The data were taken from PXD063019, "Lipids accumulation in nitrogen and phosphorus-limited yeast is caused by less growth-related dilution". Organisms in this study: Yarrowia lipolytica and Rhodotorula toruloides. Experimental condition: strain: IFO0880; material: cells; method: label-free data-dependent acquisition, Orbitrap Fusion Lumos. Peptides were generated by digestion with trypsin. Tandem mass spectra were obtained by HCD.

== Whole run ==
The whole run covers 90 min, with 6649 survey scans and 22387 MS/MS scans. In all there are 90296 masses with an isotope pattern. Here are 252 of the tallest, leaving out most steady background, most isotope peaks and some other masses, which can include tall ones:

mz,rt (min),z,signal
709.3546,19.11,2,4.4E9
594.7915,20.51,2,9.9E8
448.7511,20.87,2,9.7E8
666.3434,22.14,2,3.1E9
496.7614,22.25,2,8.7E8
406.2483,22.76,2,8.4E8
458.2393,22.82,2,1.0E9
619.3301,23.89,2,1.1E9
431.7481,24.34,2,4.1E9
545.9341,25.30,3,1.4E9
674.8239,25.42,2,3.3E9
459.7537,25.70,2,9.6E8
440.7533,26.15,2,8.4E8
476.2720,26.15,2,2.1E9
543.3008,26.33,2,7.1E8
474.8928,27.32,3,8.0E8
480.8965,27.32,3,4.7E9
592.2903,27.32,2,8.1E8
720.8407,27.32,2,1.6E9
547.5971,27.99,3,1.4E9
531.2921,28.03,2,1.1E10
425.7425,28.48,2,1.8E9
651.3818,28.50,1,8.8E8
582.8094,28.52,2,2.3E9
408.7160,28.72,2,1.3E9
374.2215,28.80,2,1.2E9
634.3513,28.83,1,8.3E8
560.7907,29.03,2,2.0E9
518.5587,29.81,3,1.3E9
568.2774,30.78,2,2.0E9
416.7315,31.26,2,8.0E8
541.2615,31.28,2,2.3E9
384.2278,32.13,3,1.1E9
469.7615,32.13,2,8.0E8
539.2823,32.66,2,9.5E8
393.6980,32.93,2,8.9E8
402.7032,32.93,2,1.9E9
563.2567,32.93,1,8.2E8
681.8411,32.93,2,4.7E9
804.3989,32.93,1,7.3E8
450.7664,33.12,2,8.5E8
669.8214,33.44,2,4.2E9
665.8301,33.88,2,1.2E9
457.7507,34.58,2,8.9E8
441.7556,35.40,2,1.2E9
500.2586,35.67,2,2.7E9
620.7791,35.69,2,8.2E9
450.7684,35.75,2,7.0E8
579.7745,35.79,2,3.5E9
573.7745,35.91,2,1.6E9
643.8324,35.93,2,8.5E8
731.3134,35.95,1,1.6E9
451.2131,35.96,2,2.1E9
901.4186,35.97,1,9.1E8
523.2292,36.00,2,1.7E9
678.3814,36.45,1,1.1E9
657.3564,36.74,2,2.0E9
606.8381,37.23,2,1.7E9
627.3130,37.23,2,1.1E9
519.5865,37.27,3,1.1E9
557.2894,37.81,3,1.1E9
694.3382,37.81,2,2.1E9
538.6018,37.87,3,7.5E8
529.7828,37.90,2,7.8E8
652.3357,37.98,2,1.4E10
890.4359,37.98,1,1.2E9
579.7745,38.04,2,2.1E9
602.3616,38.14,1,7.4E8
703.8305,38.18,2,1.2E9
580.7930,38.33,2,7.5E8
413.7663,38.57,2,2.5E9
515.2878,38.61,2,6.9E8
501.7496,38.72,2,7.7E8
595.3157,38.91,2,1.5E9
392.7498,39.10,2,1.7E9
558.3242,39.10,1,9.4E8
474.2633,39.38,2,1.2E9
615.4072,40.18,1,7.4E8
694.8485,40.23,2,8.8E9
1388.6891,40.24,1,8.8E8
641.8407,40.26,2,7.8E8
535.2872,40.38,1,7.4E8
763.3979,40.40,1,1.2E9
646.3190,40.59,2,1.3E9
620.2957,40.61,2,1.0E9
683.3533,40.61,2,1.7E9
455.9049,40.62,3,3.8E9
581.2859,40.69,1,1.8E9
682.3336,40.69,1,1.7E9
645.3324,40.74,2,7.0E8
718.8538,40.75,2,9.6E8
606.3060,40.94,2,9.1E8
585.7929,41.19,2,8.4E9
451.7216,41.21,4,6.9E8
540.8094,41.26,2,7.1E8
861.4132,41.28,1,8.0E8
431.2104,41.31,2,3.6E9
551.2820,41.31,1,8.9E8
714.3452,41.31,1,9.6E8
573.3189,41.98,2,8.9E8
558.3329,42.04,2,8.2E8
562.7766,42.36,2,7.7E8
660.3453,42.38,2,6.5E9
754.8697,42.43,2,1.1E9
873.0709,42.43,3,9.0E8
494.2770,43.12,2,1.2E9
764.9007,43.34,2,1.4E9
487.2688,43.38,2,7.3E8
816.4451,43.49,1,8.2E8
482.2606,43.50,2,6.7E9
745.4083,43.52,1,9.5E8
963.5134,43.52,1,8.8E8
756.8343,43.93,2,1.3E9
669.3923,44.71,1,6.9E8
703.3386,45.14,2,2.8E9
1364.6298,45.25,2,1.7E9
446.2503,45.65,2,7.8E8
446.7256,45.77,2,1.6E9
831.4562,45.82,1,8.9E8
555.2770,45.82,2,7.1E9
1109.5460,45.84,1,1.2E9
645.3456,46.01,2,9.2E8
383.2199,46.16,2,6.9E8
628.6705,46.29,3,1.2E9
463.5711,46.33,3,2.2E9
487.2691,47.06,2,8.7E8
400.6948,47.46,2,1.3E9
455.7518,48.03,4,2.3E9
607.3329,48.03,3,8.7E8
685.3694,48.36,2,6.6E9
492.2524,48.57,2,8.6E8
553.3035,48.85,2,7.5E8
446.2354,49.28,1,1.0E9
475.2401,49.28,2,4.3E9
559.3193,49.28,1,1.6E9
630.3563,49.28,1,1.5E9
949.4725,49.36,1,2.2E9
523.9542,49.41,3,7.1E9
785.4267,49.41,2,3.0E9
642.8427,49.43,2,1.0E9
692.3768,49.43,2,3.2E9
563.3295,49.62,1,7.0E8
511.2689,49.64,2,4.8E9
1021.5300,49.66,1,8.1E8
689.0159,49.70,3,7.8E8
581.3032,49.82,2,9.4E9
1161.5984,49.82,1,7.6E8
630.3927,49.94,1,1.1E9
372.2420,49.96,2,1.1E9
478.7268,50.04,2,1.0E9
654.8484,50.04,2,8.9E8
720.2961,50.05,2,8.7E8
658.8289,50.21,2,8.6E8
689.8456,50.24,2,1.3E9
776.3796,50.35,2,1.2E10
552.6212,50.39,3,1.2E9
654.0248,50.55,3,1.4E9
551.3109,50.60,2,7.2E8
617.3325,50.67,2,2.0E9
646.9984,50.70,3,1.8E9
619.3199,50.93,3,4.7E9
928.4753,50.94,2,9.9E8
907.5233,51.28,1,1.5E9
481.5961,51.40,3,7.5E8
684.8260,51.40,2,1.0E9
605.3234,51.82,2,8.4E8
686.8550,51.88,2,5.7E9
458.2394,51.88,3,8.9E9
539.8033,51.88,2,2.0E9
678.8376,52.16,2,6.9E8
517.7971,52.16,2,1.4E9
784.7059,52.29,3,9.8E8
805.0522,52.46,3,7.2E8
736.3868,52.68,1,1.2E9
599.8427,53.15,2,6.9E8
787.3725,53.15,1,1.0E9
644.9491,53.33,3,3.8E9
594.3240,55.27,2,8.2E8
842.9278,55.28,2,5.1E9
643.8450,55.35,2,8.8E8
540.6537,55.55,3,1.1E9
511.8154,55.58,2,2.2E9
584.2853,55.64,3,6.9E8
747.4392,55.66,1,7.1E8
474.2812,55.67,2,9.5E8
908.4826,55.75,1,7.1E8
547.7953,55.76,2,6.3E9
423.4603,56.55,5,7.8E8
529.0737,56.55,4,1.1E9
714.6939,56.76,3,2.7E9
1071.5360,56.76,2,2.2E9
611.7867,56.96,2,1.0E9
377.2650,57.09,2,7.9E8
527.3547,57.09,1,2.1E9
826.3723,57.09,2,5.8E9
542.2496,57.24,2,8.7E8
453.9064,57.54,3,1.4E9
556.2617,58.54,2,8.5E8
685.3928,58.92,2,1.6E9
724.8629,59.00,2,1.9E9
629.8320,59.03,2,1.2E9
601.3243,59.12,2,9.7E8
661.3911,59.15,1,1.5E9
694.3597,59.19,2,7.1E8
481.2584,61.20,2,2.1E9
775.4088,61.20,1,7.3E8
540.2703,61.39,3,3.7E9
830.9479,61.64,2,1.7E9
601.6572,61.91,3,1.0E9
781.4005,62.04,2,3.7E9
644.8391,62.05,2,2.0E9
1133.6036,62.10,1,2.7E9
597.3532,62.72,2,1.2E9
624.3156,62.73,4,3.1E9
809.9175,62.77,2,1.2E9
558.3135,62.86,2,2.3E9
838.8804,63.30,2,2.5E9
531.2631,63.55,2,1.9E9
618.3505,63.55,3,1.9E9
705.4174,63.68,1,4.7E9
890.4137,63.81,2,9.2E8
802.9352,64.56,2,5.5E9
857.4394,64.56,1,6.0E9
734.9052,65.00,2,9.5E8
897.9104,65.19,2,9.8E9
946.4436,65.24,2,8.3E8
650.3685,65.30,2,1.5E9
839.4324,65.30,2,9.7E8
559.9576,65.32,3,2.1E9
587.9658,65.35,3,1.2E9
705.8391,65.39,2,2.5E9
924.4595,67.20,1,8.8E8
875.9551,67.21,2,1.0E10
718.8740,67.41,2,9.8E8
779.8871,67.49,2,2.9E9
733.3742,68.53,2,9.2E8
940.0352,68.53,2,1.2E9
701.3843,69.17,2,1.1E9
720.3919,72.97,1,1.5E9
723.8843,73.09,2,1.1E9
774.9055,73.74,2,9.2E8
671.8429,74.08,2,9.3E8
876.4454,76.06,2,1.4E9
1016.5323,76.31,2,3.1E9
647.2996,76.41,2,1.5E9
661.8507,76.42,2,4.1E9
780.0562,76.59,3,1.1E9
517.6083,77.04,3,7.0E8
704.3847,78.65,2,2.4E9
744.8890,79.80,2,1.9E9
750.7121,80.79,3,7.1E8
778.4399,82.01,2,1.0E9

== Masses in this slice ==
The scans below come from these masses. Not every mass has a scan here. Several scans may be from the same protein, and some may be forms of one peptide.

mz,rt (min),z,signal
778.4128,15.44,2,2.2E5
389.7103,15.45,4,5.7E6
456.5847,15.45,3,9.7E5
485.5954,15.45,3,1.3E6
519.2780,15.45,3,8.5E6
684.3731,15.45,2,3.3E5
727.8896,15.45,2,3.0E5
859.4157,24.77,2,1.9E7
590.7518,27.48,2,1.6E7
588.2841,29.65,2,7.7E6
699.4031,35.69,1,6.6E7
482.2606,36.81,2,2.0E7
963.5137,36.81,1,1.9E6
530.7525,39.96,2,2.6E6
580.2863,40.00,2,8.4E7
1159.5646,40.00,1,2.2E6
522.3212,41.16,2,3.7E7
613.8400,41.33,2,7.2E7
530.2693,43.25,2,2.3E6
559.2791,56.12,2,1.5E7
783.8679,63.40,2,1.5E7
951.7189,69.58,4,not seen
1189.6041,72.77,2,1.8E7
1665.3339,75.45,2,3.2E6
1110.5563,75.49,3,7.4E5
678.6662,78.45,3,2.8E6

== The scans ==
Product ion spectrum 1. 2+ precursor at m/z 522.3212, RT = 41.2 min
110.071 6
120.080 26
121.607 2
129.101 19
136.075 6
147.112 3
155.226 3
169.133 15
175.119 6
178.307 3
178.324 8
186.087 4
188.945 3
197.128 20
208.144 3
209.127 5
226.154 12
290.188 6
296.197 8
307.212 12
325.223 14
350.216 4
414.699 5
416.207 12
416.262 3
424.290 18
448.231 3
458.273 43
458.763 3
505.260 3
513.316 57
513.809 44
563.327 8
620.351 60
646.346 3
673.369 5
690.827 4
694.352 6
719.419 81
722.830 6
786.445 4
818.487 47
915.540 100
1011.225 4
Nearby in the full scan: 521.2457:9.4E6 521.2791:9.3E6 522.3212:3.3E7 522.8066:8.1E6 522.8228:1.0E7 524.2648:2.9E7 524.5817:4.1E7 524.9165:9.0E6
Marked peaks:
y1 +R	175.12
y4 +IAG	416.26
y5 +F	563.33
y6 +G	620.35
y7 +V	719.42
y8 +V	818.49
y9 +P	915.54
y9++	458.27
b2 +KP	226.15
b3 +V	325.22
b4 +V	424.29
b2-H2O	208.14
b2-NH3	209.13
b3-H2O	307.21
precursor-H2O++	513.32
precursor-NH3++	513.81
int. PV-CO	169.13
int. PV	197.13
int. PVV	296.20
imm(F)	120.08
Proposed sequence: KPVVGFIAGR 0.99
Source protein: Succinate--CoA ligase [ADP-forming] subunit alpha, mitochondrial (Rt10032_c07g3128, A0A511KFG5)

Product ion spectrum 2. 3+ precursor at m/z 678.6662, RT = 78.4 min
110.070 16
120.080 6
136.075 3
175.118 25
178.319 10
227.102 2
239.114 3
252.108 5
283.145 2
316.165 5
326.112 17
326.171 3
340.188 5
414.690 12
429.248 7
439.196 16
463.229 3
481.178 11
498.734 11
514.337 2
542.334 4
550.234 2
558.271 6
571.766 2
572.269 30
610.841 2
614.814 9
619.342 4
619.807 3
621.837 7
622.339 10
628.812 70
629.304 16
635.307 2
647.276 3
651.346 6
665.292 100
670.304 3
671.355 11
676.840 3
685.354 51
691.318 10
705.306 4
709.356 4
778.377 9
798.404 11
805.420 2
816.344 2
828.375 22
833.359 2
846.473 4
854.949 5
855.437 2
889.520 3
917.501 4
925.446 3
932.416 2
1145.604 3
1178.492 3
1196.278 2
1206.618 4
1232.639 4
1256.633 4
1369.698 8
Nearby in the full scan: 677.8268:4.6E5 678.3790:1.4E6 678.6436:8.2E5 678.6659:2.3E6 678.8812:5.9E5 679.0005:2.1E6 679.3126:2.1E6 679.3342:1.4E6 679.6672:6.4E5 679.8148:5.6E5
Marked peaks:
y1 +R	175.12
y2 +C[Trioxidation]	326.11
y3 +L	439.20
y5 +PE	665.29
y6 +I	778.38
y10	1206.62
b2 +HN	252.11
b4 +ND	481.18
b6 +PL	691.32
b7 +H	828.38
b7++	414.69
b9++ +PA	498.73
b10++ +F	572.27
b11++ +L	628.81
b12 +I	1369.70
b12++	685.35
b14++ +PE	798.40
b15++ +L	854.95
y4-H2O	550.23
y5-H2O	647.28
b11-H2O++	619.81
b12-NH3++	676.84
int. PE	227.10
int. PAF	316.17
int. DPL	326.17
int. IPE	340.19
int. PAFL	429.25
int. DPLH	463.23
int. PAFLI	542.33
imm(H)	110.07
imm(F)	120.08
Proposed sequence: HNNDPLHPAFLIPELC[Trioxidation]R 0.90
Source protein: Methylthioribulose-1-phosphate dehydratase (MDE1, A0A2T0A564)

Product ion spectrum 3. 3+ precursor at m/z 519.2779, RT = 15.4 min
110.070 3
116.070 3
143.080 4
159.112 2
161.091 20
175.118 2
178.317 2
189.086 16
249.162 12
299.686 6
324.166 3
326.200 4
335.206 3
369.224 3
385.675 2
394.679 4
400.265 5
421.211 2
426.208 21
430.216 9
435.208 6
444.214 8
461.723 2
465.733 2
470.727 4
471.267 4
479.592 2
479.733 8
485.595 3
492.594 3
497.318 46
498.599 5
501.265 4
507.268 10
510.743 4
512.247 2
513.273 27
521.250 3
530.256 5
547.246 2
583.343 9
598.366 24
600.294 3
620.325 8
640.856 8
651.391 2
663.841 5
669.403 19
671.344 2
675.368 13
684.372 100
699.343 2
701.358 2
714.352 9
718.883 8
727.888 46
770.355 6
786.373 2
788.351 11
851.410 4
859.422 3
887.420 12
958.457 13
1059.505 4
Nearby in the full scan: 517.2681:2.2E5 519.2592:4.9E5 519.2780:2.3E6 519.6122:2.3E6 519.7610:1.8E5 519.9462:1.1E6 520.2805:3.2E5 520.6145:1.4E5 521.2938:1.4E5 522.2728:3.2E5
Marked peaks:
y3 +PRK	400.27
y4 +P	497.32
y4++	249.16
y5 +T	598.37
y5++	299.69
y6 +A	669.40
y6++	335.21
y11++	583.34
y12++ +D	640.86
y13++ +S	684.37
y14++ +S	727.89
y14+++	485.60
b2 +TS	189.09
b5 +SDR	547.25
b8 +PGS	788.35
b8++	394.68
b9 +V	887.42
b9++	444.21
b10 +A	958.46
b10++	479.73
b11 +T	1059.51
b11++	530.26
y6-H2O	651.39
y6-H2O++	326.20
y13-H2O++	675.37
y14-H2O++	718.88
b8-H2O++	385.68
b9-H2O++	435.21
b10-H2O++	470.73
b11-H2O++	521.25
a2	161.09
a9	859.42
precursor-H2O+++	513.27
int. DRPG	426.21
Proposed sequence: TSSDRPGSVATPPRK 0.99
Source protein: Uncharacterized protein (FGENESH: predicted gene_8.75, A0A0K3CF81)

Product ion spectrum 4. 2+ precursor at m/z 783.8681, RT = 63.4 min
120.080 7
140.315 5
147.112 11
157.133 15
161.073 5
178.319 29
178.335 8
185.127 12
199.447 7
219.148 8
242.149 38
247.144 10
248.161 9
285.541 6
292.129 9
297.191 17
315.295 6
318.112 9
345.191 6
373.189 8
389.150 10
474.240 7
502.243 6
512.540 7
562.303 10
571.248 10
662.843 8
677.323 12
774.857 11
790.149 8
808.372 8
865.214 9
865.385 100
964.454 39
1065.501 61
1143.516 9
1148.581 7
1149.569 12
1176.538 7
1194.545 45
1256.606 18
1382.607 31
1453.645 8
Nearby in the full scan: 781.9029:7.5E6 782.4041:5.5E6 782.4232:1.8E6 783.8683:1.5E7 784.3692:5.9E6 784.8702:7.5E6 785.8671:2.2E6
Marked peaks:
y1 +K	147.11
y2 +T	248.16
y4 +QW	562.30
y5 +D	677.32
y6 +M	808.37
y7 +G	865.39
y8 +V	964.45
y9 +T	1065.50
y10 +E	1194.55
y12 +GM	1382.61
y13 +A	1453.65
b2 +LA	185.13
b3 +G	242.15
b4 +M	373.19
y10-H2O	1176.54
a2	157.13
precursor-H2O++	774.86
int. GME	318.11
int. AGME	389.15
Proposed sequence: LAGMETVGMDQWTK 0.99
Source protein: Methylthioribulose-1-phosphate dehydratase (MDE1, A0A2T0A564)

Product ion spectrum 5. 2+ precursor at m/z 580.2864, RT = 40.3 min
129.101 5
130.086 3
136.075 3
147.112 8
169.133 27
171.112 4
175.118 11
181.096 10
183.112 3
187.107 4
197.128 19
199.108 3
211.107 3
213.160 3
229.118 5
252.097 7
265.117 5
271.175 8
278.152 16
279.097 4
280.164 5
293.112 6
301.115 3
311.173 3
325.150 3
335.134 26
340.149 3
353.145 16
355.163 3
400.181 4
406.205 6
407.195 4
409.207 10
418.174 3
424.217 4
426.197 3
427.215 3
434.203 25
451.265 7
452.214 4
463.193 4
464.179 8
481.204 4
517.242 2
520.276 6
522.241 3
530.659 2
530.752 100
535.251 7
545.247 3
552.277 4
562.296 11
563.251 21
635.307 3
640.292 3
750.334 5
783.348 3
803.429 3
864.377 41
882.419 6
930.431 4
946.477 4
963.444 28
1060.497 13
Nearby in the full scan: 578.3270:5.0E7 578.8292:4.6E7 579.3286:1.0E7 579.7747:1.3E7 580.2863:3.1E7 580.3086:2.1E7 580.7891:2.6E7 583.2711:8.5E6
Marked peaks:
y1 +K	147.11
y2 +M	278.15
y3 +E	407.20
y4 +I	520.28
y5 +D	635.31
y6 +D	750.33
y7 +N	864.38
y8 +V	963.44
y9 +P	1060.50
y9++	530.75
b2 +VP	197.13
b6	640.29
b8 +IE	882.42
y1-H2O	129.10
y1-NH3	130.09
y9-NH3++	522.24
a2	169.13
int. DI	229.12
int. PVN	311.17
int. PVND	426.20
Proposed sequence: VPVNDDIEMK 0.99
Source protein: BY PROTMAP: gi|472587567|gb|EMS25063.1| DUF250 domain contaning protein [Rhodosporidium toruloides NP11] gi|647398616|emb|CDR42678.1| RHTO0S07e02872g1_1 [Rhodosporidium toruloides] (FGENESH: predicted gene_7.62, A0A0K3CKU0)

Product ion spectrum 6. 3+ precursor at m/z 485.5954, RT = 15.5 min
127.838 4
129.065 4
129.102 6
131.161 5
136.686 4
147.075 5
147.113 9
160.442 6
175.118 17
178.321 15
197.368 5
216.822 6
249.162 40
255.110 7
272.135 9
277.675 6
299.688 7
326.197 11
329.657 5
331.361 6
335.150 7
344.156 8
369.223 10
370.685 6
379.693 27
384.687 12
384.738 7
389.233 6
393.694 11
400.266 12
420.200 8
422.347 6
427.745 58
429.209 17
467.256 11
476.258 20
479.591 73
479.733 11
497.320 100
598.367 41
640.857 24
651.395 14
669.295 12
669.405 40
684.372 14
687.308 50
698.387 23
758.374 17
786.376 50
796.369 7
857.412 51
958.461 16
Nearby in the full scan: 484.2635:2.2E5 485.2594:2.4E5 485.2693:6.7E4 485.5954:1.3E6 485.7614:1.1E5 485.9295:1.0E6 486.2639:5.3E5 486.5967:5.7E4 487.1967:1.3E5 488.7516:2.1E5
Relative to scan 3, the neutral mass is about 101.05 Da lighter. The two peak together, so the shorter may have broken off the longer in the ion source. Shared peaks include that scan's y3, y4, y4++, y5, y5++, y6, y12++ and y13++. Shifted by that mass, divided by the ion's charge: that scan's b8 to 687.31 (b7 here), b8++ to 344.16 (b7++ here), b9 to 786.38 (b8 here), b9++ to 393.69 (b8++ here), b10 to 857.41 (b9 here).
Marked peaks:
y1 +K	147.11
y3 +PR	400.27
y4 +P	497.32
y4++	249.16
y5 +T	598.37
y5++	299.69
y6 +A	669.41
y7++ +V	384.74
y11+++	389.23
y12++ +D	640.86
y13++ +S	684.37
b7	687.31
b7++	344.16
b8 +V	786.38
b8++	393.69
b9 +A	857.41
b9++	429.21
b10 +T	958.46
b10++	479.73
y1-H2O	129.10
y6-H2O	651.40
y6-H2O++	326.20
b7-H2O	669.30
b7-H2O++	335.15
b8-H2O++	384.69
b9-H2O++	420.20
a2	147.08
precursor-H2O+++	479.59
int. DR	272.14
Proposed sequence: SSDRPGSVATPPRK 0.99
Source protein: Uncharacterized protein (FGENESH: predicted gene_8.75, A0A0K3CF81)

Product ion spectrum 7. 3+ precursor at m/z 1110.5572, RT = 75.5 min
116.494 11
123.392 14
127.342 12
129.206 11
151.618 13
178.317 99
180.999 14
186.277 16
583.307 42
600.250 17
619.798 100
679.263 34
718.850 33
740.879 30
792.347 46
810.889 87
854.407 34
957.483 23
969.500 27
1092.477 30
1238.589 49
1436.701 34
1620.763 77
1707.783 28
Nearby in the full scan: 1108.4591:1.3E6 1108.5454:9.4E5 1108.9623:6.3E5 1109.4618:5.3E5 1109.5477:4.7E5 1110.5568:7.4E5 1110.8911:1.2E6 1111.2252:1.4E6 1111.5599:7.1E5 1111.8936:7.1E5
Marked peaks:
y12	1238.59
y12++	619.80
y14 +PT	1436.70
y14++	718.85
y16 +PS	1620.76
y16++	810.89
y17++ +S	854.41
b6	583.31
Proposed sequence: AVESPVPLSTSPMAIAASPSPTPPSPTSPSSPER 0.60
Source protein: Uncharacterized protein (FGENESH: predicted gene_9.223, A0A0K3CP98), if the peptide is right

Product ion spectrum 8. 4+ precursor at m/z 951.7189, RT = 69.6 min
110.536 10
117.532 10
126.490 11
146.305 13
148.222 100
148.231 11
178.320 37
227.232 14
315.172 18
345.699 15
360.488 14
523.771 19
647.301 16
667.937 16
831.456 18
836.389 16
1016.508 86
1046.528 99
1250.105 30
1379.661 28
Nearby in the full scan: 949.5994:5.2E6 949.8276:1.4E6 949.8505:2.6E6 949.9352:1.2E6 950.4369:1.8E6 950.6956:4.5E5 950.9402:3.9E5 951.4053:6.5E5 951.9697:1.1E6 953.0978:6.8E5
Marked peaks:
y8	836.39
y10 +PL	1046.53
y10++	523.77
b18++	1016.51
b23++	1250.11
b26++ +TSA	1379.66
Proposed sequence: TPTLDRPEGDYFSLRPSVPPDSATSAPLASPTMSSR 0.60
Source protein: Uncharacterized protein (FGENESH: predicted gene_9.223, A0A0K3CP98), if the peptide is right

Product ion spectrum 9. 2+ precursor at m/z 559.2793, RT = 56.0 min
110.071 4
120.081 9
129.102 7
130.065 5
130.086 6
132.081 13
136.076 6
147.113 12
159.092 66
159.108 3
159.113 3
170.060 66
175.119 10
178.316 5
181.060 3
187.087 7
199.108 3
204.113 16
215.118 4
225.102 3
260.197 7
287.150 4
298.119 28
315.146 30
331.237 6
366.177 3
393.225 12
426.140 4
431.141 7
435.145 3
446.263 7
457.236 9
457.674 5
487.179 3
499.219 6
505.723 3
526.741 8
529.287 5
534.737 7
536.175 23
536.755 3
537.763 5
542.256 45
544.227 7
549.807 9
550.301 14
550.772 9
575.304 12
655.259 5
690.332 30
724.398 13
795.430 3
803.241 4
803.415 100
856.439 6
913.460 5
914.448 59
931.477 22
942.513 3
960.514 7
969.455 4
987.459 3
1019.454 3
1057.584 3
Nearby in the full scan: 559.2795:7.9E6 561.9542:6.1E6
Marked peaks:
y1 +K	147.11
y2 +L	260.20
y3 +A	331.24
y4 +D	446.26
y5 +E	575.30
y6 +D	690.33
y7 +I	803.42
y8 +Q	931.48
b2 +WQ	315.15
y1-H2O	129.10
y1-NH3	130.09
y4-NH3++	215.12
y8-H2O	913.46
y8-NH3	914.45
y8-H2O++	457.24
b2-NH3	298.12
a2	287.15
precursor-NH3++	550.77
int. DEDA	431.14
imm(W)	159.09
Proposed sequence: WQIDEDALK 0.99
Source protein: Uncharacterized protein (FGENESH: predicted gene_9.223, A0A0K3CP98)

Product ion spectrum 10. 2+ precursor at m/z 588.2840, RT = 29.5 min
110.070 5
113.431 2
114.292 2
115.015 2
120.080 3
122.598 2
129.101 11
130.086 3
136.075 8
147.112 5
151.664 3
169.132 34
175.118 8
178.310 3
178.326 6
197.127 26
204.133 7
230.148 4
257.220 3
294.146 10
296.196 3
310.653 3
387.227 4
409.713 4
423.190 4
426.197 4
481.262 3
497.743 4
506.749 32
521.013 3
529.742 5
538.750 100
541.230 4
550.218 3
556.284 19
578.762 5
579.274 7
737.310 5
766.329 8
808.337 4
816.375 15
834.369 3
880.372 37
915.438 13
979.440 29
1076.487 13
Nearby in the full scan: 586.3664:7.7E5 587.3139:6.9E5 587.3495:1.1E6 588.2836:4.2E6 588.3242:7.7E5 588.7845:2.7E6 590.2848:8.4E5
Compared with scan 5, this peptide measures about 16.00 Da heavier. The peaks in common include scan 5's b2 and y1. Shifted by that mass: that scan's y2 to 294.15, y3 to 423.19, y6 to 766.33, y7 to 880.37, y8 to 979.44.
Marked peaks:
y1 +K	147.11
y2 +M[Oxidation]	294.15
y3 +E	423.19
y6 +DDI	766.33
y7 +N	880.37
y8 +V	979.44
y9 +P	1076.49
y9++	538.75
b2 +VP	197.13
b3 +V	296.20
y1-H2O	129.10
y1-NH3	130.09
y2-CH4SO	230.15
y7-CH4SO	816.38
y8-CH4SO	915.44
y9-CH4SO++	506.75
y9-H2O++	529.74
a2	169.13
precursor-CH4SO++	556.28
precursor-H2O++	579.27
int. PVND	426.20
Proposed sequence: VPVNDDIEM[Oxidation]K 0.99
Source protein: BY PROTMAP: gi|472587567|gb|EMS25063.1| DUF250 domain contaning protein [Rhodosporidium toruloides NP11] gi|647398616|emb|CDR42678.1| RHTO0S07e02872g1_1 [Rhodosporidium toruloides] (FGENESH: predicted gene_7.62, A0A0K3CKU0)

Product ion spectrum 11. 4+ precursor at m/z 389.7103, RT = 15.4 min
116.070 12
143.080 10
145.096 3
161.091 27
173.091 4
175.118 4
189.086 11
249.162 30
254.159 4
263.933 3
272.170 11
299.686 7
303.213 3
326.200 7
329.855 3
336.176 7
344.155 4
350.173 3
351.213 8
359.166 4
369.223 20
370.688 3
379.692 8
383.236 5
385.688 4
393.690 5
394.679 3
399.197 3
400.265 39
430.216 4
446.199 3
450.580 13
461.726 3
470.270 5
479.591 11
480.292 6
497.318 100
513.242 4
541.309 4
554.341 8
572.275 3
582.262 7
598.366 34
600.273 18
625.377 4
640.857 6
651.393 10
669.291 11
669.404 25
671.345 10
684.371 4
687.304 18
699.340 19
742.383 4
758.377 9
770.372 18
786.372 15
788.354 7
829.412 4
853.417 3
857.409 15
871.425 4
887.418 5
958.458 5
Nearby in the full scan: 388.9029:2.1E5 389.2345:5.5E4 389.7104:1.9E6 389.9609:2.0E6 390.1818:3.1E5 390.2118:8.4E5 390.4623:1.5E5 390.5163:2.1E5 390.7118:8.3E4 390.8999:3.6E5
Same neutral mass as scan 3, in a different charge state and at about the same time. Recurring here: that scan's y3, y4, y4++, y5, y5++, y6, y12++ and y13++.
Marked peaks:
y2 +RK	303.21
y3 +P	400.27
y4 +P	497.32
y4++	249.16
y5 +T	598.37
y5++	299.69
y6 +A	669.40
y12++	640.86
y13++ +S	684.37
b2 +TS	189.09
b8	788.35
b8++	394.68
b9 +V	887.42
b10 +A	958.46
y3-NH3	383.24
y4-NH3	480.29
y6-H2O	651.39
y6-H2O++	326.20
a2	161.09
int. AT-CO	145.10
int. AT	173.09
int. RP	254.16
int. PPR	351.21
int. SDR	359.17
int. SSDR	446.20
Proposed sequence: TSSDRPGSVATPPRK 0.99
Source protein: Uncharacterized protein (FGENESH: predicted gene_8.75, A0A0K3CF81)

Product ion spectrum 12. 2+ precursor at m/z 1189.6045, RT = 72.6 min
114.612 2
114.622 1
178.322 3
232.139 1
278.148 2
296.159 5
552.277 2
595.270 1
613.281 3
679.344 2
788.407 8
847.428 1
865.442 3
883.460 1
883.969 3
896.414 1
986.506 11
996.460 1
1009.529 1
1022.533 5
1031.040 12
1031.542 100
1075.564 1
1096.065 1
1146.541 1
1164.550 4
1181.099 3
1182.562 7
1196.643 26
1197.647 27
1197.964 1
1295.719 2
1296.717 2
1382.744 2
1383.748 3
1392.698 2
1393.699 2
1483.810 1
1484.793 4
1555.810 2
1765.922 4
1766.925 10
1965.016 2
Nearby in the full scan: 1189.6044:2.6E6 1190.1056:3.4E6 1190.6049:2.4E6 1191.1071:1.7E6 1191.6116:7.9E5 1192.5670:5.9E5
Marked peaks:
y2 +GR	232.14
y8	788.41
y10 +PT	986.51
y12 +PL	1196.64
y13 +V	1295.72
y14 +S	1382.74
y18	1765.92
y18++	883.46
y21++ +PPT	1031.04
b6	613.28
b10	996.46
b12 +SV	1182.56
b14 +PL	1392.70
y21-NH3++	1022.53
b6-H2O	595.27
b12-H2O	1164.55
precursor-NH3++	1181.10
int. PPT-H2O	278.15
int. PPT	296.16
y18++ 13C	883.97
y12 13C	1197.65
y13 13C	1296.72
y14 13C	1383.75
b14 13C	1393.70
Proposed sequence: TSEPPTPNATSVPLPTPGGTLMGR 0.90
Source protein: Uncharacterized protein (FGENESH: predicted gene_9.223, A0A0K3CP98)

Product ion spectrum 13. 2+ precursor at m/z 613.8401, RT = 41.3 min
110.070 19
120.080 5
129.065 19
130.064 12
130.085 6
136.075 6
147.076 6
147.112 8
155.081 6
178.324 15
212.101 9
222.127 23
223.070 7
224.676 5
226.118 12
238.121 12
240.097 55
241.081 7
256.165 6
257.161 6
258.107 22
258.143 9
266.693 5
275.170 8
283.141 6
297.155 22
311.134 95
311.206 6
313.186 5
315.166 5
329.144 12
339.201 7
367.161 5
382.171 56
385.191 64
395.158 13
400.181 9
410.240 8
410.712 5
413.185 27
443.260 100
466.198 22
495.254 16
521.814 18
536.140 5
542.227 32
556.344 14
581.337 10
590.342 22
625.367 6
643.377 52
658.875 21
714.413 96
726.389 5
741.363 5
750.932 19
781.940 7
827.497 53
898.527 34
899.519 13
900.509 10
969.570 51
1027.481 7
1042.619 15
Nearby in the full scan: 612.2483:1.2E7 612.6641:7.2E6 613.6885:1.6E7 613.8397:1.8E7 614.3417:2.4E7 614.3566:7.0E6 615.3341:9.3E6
Marked peaks:
y1 +K	147.11
y2 +Q	275.17
y4 +PA	443.26
y5 +L	556.34
y6 +S	643.38
y7 +A	714.41
y8 +L	827.50
y9 +A	898.53
y10 +A	969.57
b2 +EQ	258.11
b3 +A	329.14
b4 +A	400.18
y1-NH3	130.09
y2-H2O	257.16
y2-NH3	258.14
y6-H2O	625.37
y6-H2O++	313.19
b2-H2O	240.10
b2-NH3	241.08
b3-H2O	311.13
b4-H2O	382.17
b5-H2O	495.25
int. AAL	256.17
int. PAQ	297.16
int. LPAQ	410.24
Proposed sequence: EQAALASLPAQK 0.99
Source protein: Uncharacterized protein (FGENESH: predicted gene_8.75, A0A0K3CF81)

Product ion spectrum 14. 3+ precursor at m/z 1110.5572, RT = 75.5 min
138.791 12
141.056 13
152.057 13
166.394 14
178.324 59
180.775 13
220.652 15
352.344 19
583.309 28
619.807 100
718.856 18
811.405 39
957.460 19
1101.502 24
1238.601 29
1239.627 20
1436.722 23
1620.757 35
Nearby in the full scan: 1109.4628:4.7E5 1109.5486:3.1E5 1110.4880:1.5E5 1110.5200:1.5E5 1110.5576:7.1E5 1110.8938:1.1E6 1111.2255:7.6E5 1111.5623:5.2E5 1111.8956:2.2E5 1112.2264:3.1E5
Marked peaks:
y9	957.46
y12 +PPS	1238.60
y12++	619.81
y14 +PT	1436.72
y14++	718.86
y16 +PS	1620.76
b6	583.31
Proposed sequence: AVESPVPLSTSPMAIAASPSPTPPSPTSPSSPER 0.60
Source protein: Uncharacterized protein (FGENESH: predicted gene_9.223, A0A0K3CP98), if the peptide is right

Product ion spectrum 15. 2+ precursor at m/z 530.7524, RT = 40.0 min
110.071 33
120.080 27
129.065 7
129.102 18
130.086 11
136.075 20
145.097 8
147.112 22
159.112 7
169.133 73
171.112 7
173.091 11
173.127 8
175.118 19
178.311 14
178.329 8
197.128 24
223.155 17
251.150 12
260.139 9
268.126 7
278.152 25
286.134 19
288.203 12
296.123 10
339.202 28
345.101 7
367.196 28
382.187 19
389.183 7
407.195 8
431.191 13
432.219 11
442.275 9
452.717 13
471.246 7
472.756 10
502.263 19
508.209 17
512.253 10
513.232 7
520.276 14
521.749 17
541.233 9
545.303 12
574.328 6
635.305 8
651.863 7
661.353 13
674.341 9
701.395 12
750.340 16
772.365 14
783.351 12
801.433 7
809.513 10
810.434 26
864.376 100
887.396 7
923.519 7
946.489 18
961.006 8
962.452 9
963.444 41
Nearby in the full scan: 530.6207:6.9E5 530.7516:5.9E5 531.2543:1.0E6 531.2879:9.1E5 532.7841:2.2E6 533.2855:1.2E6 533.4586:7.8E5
Relative to scan 5, the neutral mass is about 99.07 Da lighter. Shared peaks include that scan's y1, y2, y3, y4, y5, y6, y7 and y8. Moved by the same mass: that scan's b8 to 783.35 (b7 here).
Marked peaks:
y1 +K	147.11
y2 +M	278.15
y3 +E	407.20
y4 +I	520.28
y5 +D	635.31
y6 +D	750.34
y7 +N	864.38
y8 +V	963.44
b2 +PV	197.13
b7	783.35
y1-H2O	129.10
y1-NH3	130.09
y3-H2O	389.18
y4-H2O	502.26
a2	169.13
precursor-H2O++	521.75
int. NDD	345.10
Proposed sequence: PVNDDIEMK 0.99
Source protein: BY PROTMAP: gi|472587567|gb|EMS25063.1| DUF250 domain contaning protein [Rhodosporidium toruloides NP11] gi|647398616|emb|CDR42678.1| RHTO0S07e02872g1_1 [Rhodosporidium toruloides] (FGENESH: predicted gene_7.62, A0A0K3CKU0)

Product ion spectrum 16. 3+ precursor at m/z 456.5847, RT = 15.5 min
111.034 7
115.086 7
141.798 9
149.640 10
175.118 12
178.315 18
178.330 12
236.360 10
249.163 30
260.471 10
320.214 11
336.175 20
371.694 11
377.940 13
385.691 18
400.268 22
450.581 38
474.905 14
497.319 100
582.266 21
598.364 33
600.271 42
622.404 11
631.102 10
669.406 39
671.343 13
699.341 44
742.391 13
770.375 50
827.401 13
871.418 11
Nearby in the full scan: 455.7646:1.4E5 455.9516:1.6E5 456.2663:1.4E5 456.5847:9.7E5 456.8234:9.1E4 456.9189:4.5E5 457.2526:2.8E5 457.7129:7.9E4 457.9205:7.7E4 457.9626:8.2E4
Relative to scan 6, this peptide measures about 87.03 Da lighter. The two peak together, so the shorter may have broken off the longer in the ion source. Recurring here: scan 6's y3, y4, y4++, y5 and y6. Shifted by that mass, divided by the ion's charge: that scan's b7 to 600.27 (b6 here), b8 to 699.34 (b7 here), b9 to 770.38 (b8 here), b9++ to 385.69 (b8++ here), b10 to 871.42 (b9 here).
Marked peaks:
y3 +PRK	400.27
y4 +P	497.32
y4++	249.16
y5 +T	598.36
y6 +A	669.41
b6	600.27
b7 +V	699.34
b8 +A	770.38
b8++	385.69
b9 +T	871.42
b6-H2O	582.27
a7	671.34
precursor-H2O+++	450.58
Proposed sequence: SDRPGSVATPPRK 0.90
Source protein: Uncharacterized protein (FGENESH: predicted gene_8.75, A0A0K3CF81)

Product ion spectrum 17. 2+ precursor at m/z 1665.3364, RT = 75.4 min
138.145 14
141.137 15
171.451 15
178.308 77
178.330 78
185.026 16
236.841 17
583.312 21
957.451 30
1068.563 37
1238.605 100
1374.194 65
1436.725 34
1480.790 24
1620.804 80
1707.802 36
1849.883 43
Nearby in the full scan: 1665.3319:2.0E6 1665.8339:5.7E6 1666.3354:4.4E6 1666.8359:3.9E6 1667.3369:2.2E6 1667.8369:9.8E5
Marked peaks:
y9	957.45
y12 +PPS	1238.61
y14 +PT	1436.73
y16 +PS	1620.80
y17 +S	1707.80
y19 +AA	1849.88
y28++	1374.19
b6	583.31
b11	1068.56
b15	1480.79
Proposed sequence: AVESPVPLSTSPMAIAASPSPTPPSPTSPSSPER 0.60
Source protein: Uncharacterized protein (FGENESH: predicted gene_9.223, A0A0K3CP98), if the peptide is right

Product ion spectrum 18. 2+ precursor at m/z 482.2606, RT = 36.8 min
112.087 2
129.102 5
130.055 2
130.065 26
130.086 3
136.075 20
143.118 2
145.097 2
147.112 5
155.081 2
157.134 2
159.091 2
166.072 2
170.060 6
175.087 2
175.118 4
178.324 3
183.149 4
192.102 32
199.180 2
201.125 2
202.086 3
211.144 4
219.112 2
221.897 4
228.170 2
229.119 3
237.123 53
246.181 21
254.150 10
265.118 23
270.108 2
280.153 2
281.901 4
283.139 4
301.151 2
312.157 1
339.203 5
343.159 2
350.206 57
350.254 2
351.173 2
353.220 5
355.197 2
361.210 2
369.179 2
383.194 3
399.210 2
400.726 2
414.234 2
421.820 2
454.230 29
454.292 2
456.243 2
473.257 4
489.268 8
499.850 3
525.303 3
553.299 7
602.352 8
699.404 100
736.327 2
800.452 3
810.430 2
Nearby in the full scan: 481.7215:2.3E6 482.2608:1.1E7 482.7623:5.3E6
Marked peaks:
y1 +K	147.11
y2 +V	246.18
y3 +D	361.21
y4 +Q	489.27
y5 +L	602.35
y6 +P	699.40
y6++	350.21
y7 +T	800.45
y7++	400.73
b2 +YT	265.12
y1-H2O	129.10
y1-NH3	130.09
y2-H2O	228.17
a2	237.12
precursor-H2O++	473.26
int. PL-CO	183.15
int. PL	211.14
int. PLQ	339.20
int. QDV	343.16
int. PLQD	454.23
int. LQDV	456.24
int. PLQDV	553.30
imm(Y)	136.08
Proposed sequence: YTPLQDVK 0.99
Source protein: Uracil-DNA glycosylase (UNG1, A0A0K3CQ39)

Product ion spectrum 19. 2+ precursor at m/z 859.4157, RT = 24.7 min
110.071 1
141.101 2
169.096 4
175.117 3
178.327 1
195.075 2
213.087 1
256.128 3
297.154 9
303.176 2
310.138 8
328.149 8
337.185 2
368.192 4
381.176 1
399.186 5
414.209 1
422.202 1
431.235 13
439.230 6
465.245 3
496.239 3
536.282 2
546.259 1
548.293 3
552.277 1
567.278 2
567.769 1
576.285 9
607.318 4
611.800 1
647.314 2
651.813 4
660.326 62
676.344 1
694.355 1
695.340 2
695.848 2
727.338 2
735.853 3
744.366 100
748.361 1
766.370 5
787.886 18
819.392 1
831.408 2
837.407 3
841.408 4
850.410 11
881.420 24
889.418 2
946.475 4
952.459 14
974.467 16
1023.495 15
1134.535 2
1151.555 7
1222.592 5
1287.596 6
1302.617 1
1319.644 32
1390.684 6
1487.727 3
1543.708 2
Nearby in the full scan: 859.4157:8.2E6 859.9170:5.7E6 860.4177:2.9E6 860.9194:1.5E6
Marked peaks:
y1 +R	175.12
y2 +Q	303.18
y3 +Q	431.24
y4 +D	546.26
y5 +T	647.31
y6 +P	744.37
y7 +H	881.42
y8 +A	952.46
y9 +A	1023.50
y10 +Q	1151.56
y10++	576.29
y11 +A	1222.59
y11++	611.80
y12 +P	1319.64
y12++	660.33
y13 +A	1390.68
y13++	695.85
y14 +P	1487.73
y15++ +S	787.89
b3 +[Acetyl]-TSP	328.15
b4 +A	399.19
b5 +P	496.24
b6 +A	567.28
b7 +Q	695.34
b8 +A	766.37
b9 +A	837.41
b10 +H	974.47
b13 +PTD	1287.60
b15 +QQ	1543.71
y3-NH3	414.21
y6-NH3	727.34
y10-NH3	1134.54
y10-NH3++	567.77
y12-NH3	1302.62
y12-NH3++	651.81
y14-NH3++	735.85
b2-H2O	213.09
b3-H2O	310.14
b4-H2O	381.18
b8-H2O	748.36
b9-H2O	819.39
a10	946.48
precursor-H2O++	850.41
int. PA-CO	141.10
int. PA	169.10
int. SPA	256.13
int. PAQ	297.15
int. PAPA	337.19
int. APAQ	368.19
int. PAQAA	439.23
int. PAPAQ	465.25
int. PAPAQA	536.28
imm(H)	110.07
Proposed sequence: [Acetyl]-TSPAPAQAAHPTDQQR 0.99
Source protein: Mediator of RNA polymerase II transcription subunit 31 (FGENESH: predicted gene_1.420, A0A0K3C4K3)

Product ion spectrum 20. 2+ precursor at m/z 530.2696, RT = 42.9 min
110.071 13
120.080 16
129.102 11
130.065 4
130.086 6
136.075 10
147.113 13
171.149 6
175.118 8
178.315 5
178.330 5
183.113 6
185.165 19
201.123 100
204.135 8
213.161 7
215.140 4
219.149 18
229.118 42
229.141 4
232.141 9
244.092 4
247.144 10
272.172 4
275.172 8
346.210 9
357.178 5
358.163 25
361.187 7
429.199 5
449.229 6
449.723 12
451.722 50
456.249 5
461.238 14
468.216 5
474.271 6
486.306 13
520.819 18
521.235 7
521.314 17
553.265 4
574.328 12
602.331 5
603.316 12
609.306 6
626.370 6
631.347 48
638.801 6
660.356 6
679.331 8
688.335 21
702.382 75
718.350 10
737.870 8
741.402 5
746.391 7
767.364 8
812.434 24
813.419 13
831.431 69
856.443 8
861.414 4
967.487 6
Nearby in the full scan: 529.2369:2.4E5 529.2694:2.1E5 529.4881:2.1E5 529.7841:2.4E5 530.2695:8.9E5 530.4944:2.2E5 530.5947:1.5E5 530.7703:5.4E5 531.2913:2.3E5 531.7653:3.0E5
Marked peaks:
y1 +K	147.11
y2 +G	204.14
y3 +A	275.17
y4 +A	346.21
y5 +D	461.24
y6 +L	574.33
y7 +G	631.35
y8 +A	702.38
y9 +E	831.43
b2 +DL	229.12
b3 +E	358.16
b4 +A	429.20
y1-H2O	129.10
y1-NH3	130.09
y9-H2O	813.42
b5-H2O	468.22
b8-H2O	767.36
a2	201.12
int. AGLD	357.18
Proposed sequence: DLEAGLDAAGK 0.99
Source protein: Calcium-transporting ATPase (RHTO0S_04e05534g, A0A061AQS3)

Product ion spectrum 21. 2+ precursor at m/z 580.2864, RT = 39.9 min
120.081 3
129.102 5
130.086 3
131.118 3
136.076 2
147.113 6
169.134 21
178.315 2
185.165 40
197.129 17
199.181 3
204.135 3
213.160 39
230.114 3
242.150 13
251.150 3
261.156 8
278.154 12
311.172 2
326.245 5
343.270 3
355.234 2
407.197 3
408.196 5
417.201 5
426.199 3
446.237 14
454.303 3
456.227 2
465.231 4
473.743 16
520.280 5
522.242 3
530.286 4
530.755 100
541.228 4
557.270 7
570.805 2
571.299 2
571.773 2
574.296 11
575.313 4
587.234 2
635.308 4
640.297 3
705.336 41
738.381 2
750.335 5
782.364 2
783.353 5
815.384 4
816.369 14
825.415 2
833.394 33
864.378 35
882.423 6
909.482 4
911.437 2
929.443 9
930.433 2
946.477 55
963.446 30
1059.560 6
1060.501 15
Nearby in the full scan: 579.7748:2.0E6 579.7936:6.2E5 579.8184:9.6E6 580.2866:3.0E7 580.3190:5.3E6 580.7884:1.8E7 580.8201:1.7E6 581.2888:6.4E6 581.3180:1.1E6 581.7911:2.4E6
Same precursor as scan 5 and at about the same time. The peaks in common include scan 5's y3, y4, y5, y6, y7, y8, y9 and y9++.
Marked peaks:
y1 +K	147.11
y2 +M	278.15
y3 +E	407.20
y4 +I	520.28
y5 +D	635.31
y6 +D	750.34
y7 +N	864.38
y8 +V	963.45
y9 +P	1060.50
y9++	530.76
b2 +VP	197.13
b6	640.30
b8 +IE	882.42
y1-H2O	129.10
y1-NH3	130.09
y9-NH3++	522.24
a2	169.13
precursor-NH3++	571.77
int. PVN	311.17
int. PVND	426.20
int. PVNDD	541.23
Proposed sequence: VPVNDDIEMK 0.99
Source protein: BY PROTMAP: gi|472587567|gb|EMS25063.1| DUF250 domain contaning protein [Rhodosporidium toruloides NP11] gi|647398616|emb|CDR42678.1| RHTO0S07e02872g1_1 [Rhodosporidium toruloides] (FGENESH: predicted gene_7.62, A0A0K3CKU0)

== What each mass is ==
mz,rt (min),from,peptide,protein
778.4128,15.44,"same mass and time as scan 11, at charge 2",TSSDRPGSVATPPRK,Uncharacterized protein (A0A0K3CF81)
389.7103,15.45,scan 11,TSSDRPGSVATPPRK,Uncharacterized protein (A0A0K3CF81)
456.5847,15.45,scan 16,SDRPGSVATPPRK,Uncharacterized protein (A0A0K3CF81)
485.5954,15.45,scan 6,SSDRPGSVATPPRK,Uncharacterized protein (A0A0K3CF81)
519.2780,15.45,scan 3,TSSDRPGSVATPPRK,Uncharacterized protein (A0A0K3CF81)
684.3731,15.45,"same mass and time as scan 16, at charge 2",SDRPGSVATPPRK,Uncharacterized protein (A0A0K3CF81)
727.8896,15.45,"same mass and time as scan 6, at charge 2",SSDRPGSVATPPRK,Uncharacterized protein (A0A0K3CF81)
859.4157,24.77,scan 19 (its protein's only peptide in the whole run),[Acetyl]-TSPAPAQAAHPTDQQR,Mediator of RNA polymerase II transcription subunit 31 (A0A0K3C4K3) (rests on one peptide)
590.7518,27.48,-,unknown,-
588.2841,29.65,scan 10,VPVNDDIEM[Oxidation]K,BY PROTMAP: gi|472587567|gb|EMS25063.1| DUF250 domain contaning protein [Rhodosporidium toruloides NP11] gi|647398616|emb|CDR42678.1| RHTO0S07e02872g1_1 [Rhodosporidium toruloides] (A0A0K3CKU0)
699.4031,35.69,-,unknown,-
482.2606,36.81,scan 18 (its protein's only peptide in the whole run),YTPLQDVK,UNG1 (rests on one peptide)
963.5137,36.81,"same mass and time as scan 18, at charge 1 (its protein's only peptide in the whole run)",YTPLQDVK,UNG1 (rests on one peptide)
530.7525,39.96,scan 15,PVNDDIEMK,BY PROTMAP: gi|472587567|gb|EMS25063.1| DUF250 domain contaning protein [Rhodosporidium toruloides NP11] gi|647398616|emb|CDR42678.1| RHTO0S07e02872g1_1 [Rhodosporidium toruloides] (A0A0K3CKU0)
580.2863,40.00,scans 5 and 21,VPVNDDIEMK,BY PROTMAP: gi|472587567|gb|EMS25063.1| DUF250 domain contaning protein [Rhodosporidium toruloides NP11] gi|647398616|emb|CDR42678.1| RHTO0S07e02872g1_1 [Rhodosporidium toruloides] (A0A0K3CKU0)
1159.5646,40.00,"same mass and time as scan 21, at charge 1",VPVNDDIEMK,BY PROTMAP: gi|472587567|gb|EMS25063.1| DUF250 domain contaning protein [Rhodosporidium toruloides NP11] gi|647398616|emb|CDR42678.1| RHTO0S07e02872g1_1 [Rhodosporidium toruloides] (A0A0K3CKU0)
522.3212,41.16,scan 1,KPVVGFIAGR,"Succinate--CoA ligase [ADP-forming] subunit alpha, mitochondrial (A0A511KFG5)"
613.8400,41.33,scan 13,EQAALASLPAQK,Uncharacterized protein (A0A0K3CF81)
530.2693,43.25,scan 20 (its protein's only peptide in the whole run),DLEAGLDAAGK,Calcium-transporting ATPase (A0A061AQS3) (rests on one peptide)
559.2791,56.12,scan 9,WQIDEDALK,Uncharacterized protein (A0A0K3CP98)
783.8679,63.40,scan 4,LAGMETVGMDQWTK,MDE1
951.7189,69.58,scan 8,TPTLDRPEGDYFSLRPSVPPDSATSAPLASPTMSSR (uncertain),"Uncharacterized protein (A0A0K3CP98), if the peptide is right"
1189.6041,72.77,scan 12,TSEPPTPNATSVPLPTPGGTLMGR,Uncharacterized protein (A0A0K3CP98)
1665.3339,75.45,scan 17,AVESPVPLSTSPMAIAASPSPTPPSPTSPSSPER (uncertain),"Uncharacterized protein (A0A0K3CP98), if the peptide is right"
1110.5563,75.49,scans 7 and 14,AVESPVPLSTSPMAIAASPSPTPPSPTSPSSPER (uncertain),"Uncharacterized protein (A0A0K3CP98), if the peptide is right"
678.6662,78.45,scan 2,HNNDPLHPAFLIPELC[Trioxidation]R,MDE1

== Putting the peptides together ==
- Scans 2 and 4: 2 peptides of Methylthioribulose-1-phosphate dehydratase (MDE1, A0A2T0A564). These scans cover residues 20-36 and 229-242 of its 243 residues.
- Scans 3, 6, 11, 13 and 16: 4 peptides of Uncharacterized protein (FGENESH: predicted gene_8.75, A0A0K3CF81). These scans cover residues 141-152 and 1063-1077 of its 1235 residues.
- Scans 5, 10, 15 and 21: 2 peptides of BY PROTMAP: gi|472587567|gb|EMS25063.1| DUF250 domain contaning protein [Rhodosporidium toruloides NP11] gi|647398616|emb|CDR42678.1| RHTO0S07e02872g1_1 [Rhodosporidium toruloides] (FGENESH: predicted gene_7.62, A0A0K3CKU0). These scans cover residues 10-19 of its 381 residues.
- Scans 9 and 12: 2 peptides of Uncharacterized protein (FGENESH: predicted gene_9.223, A0A0K3CP98). These scans cover residues 196-204 and 1011-1034 of its 1291 residues. Scans 7, 8, 14 and 17 may belong here too.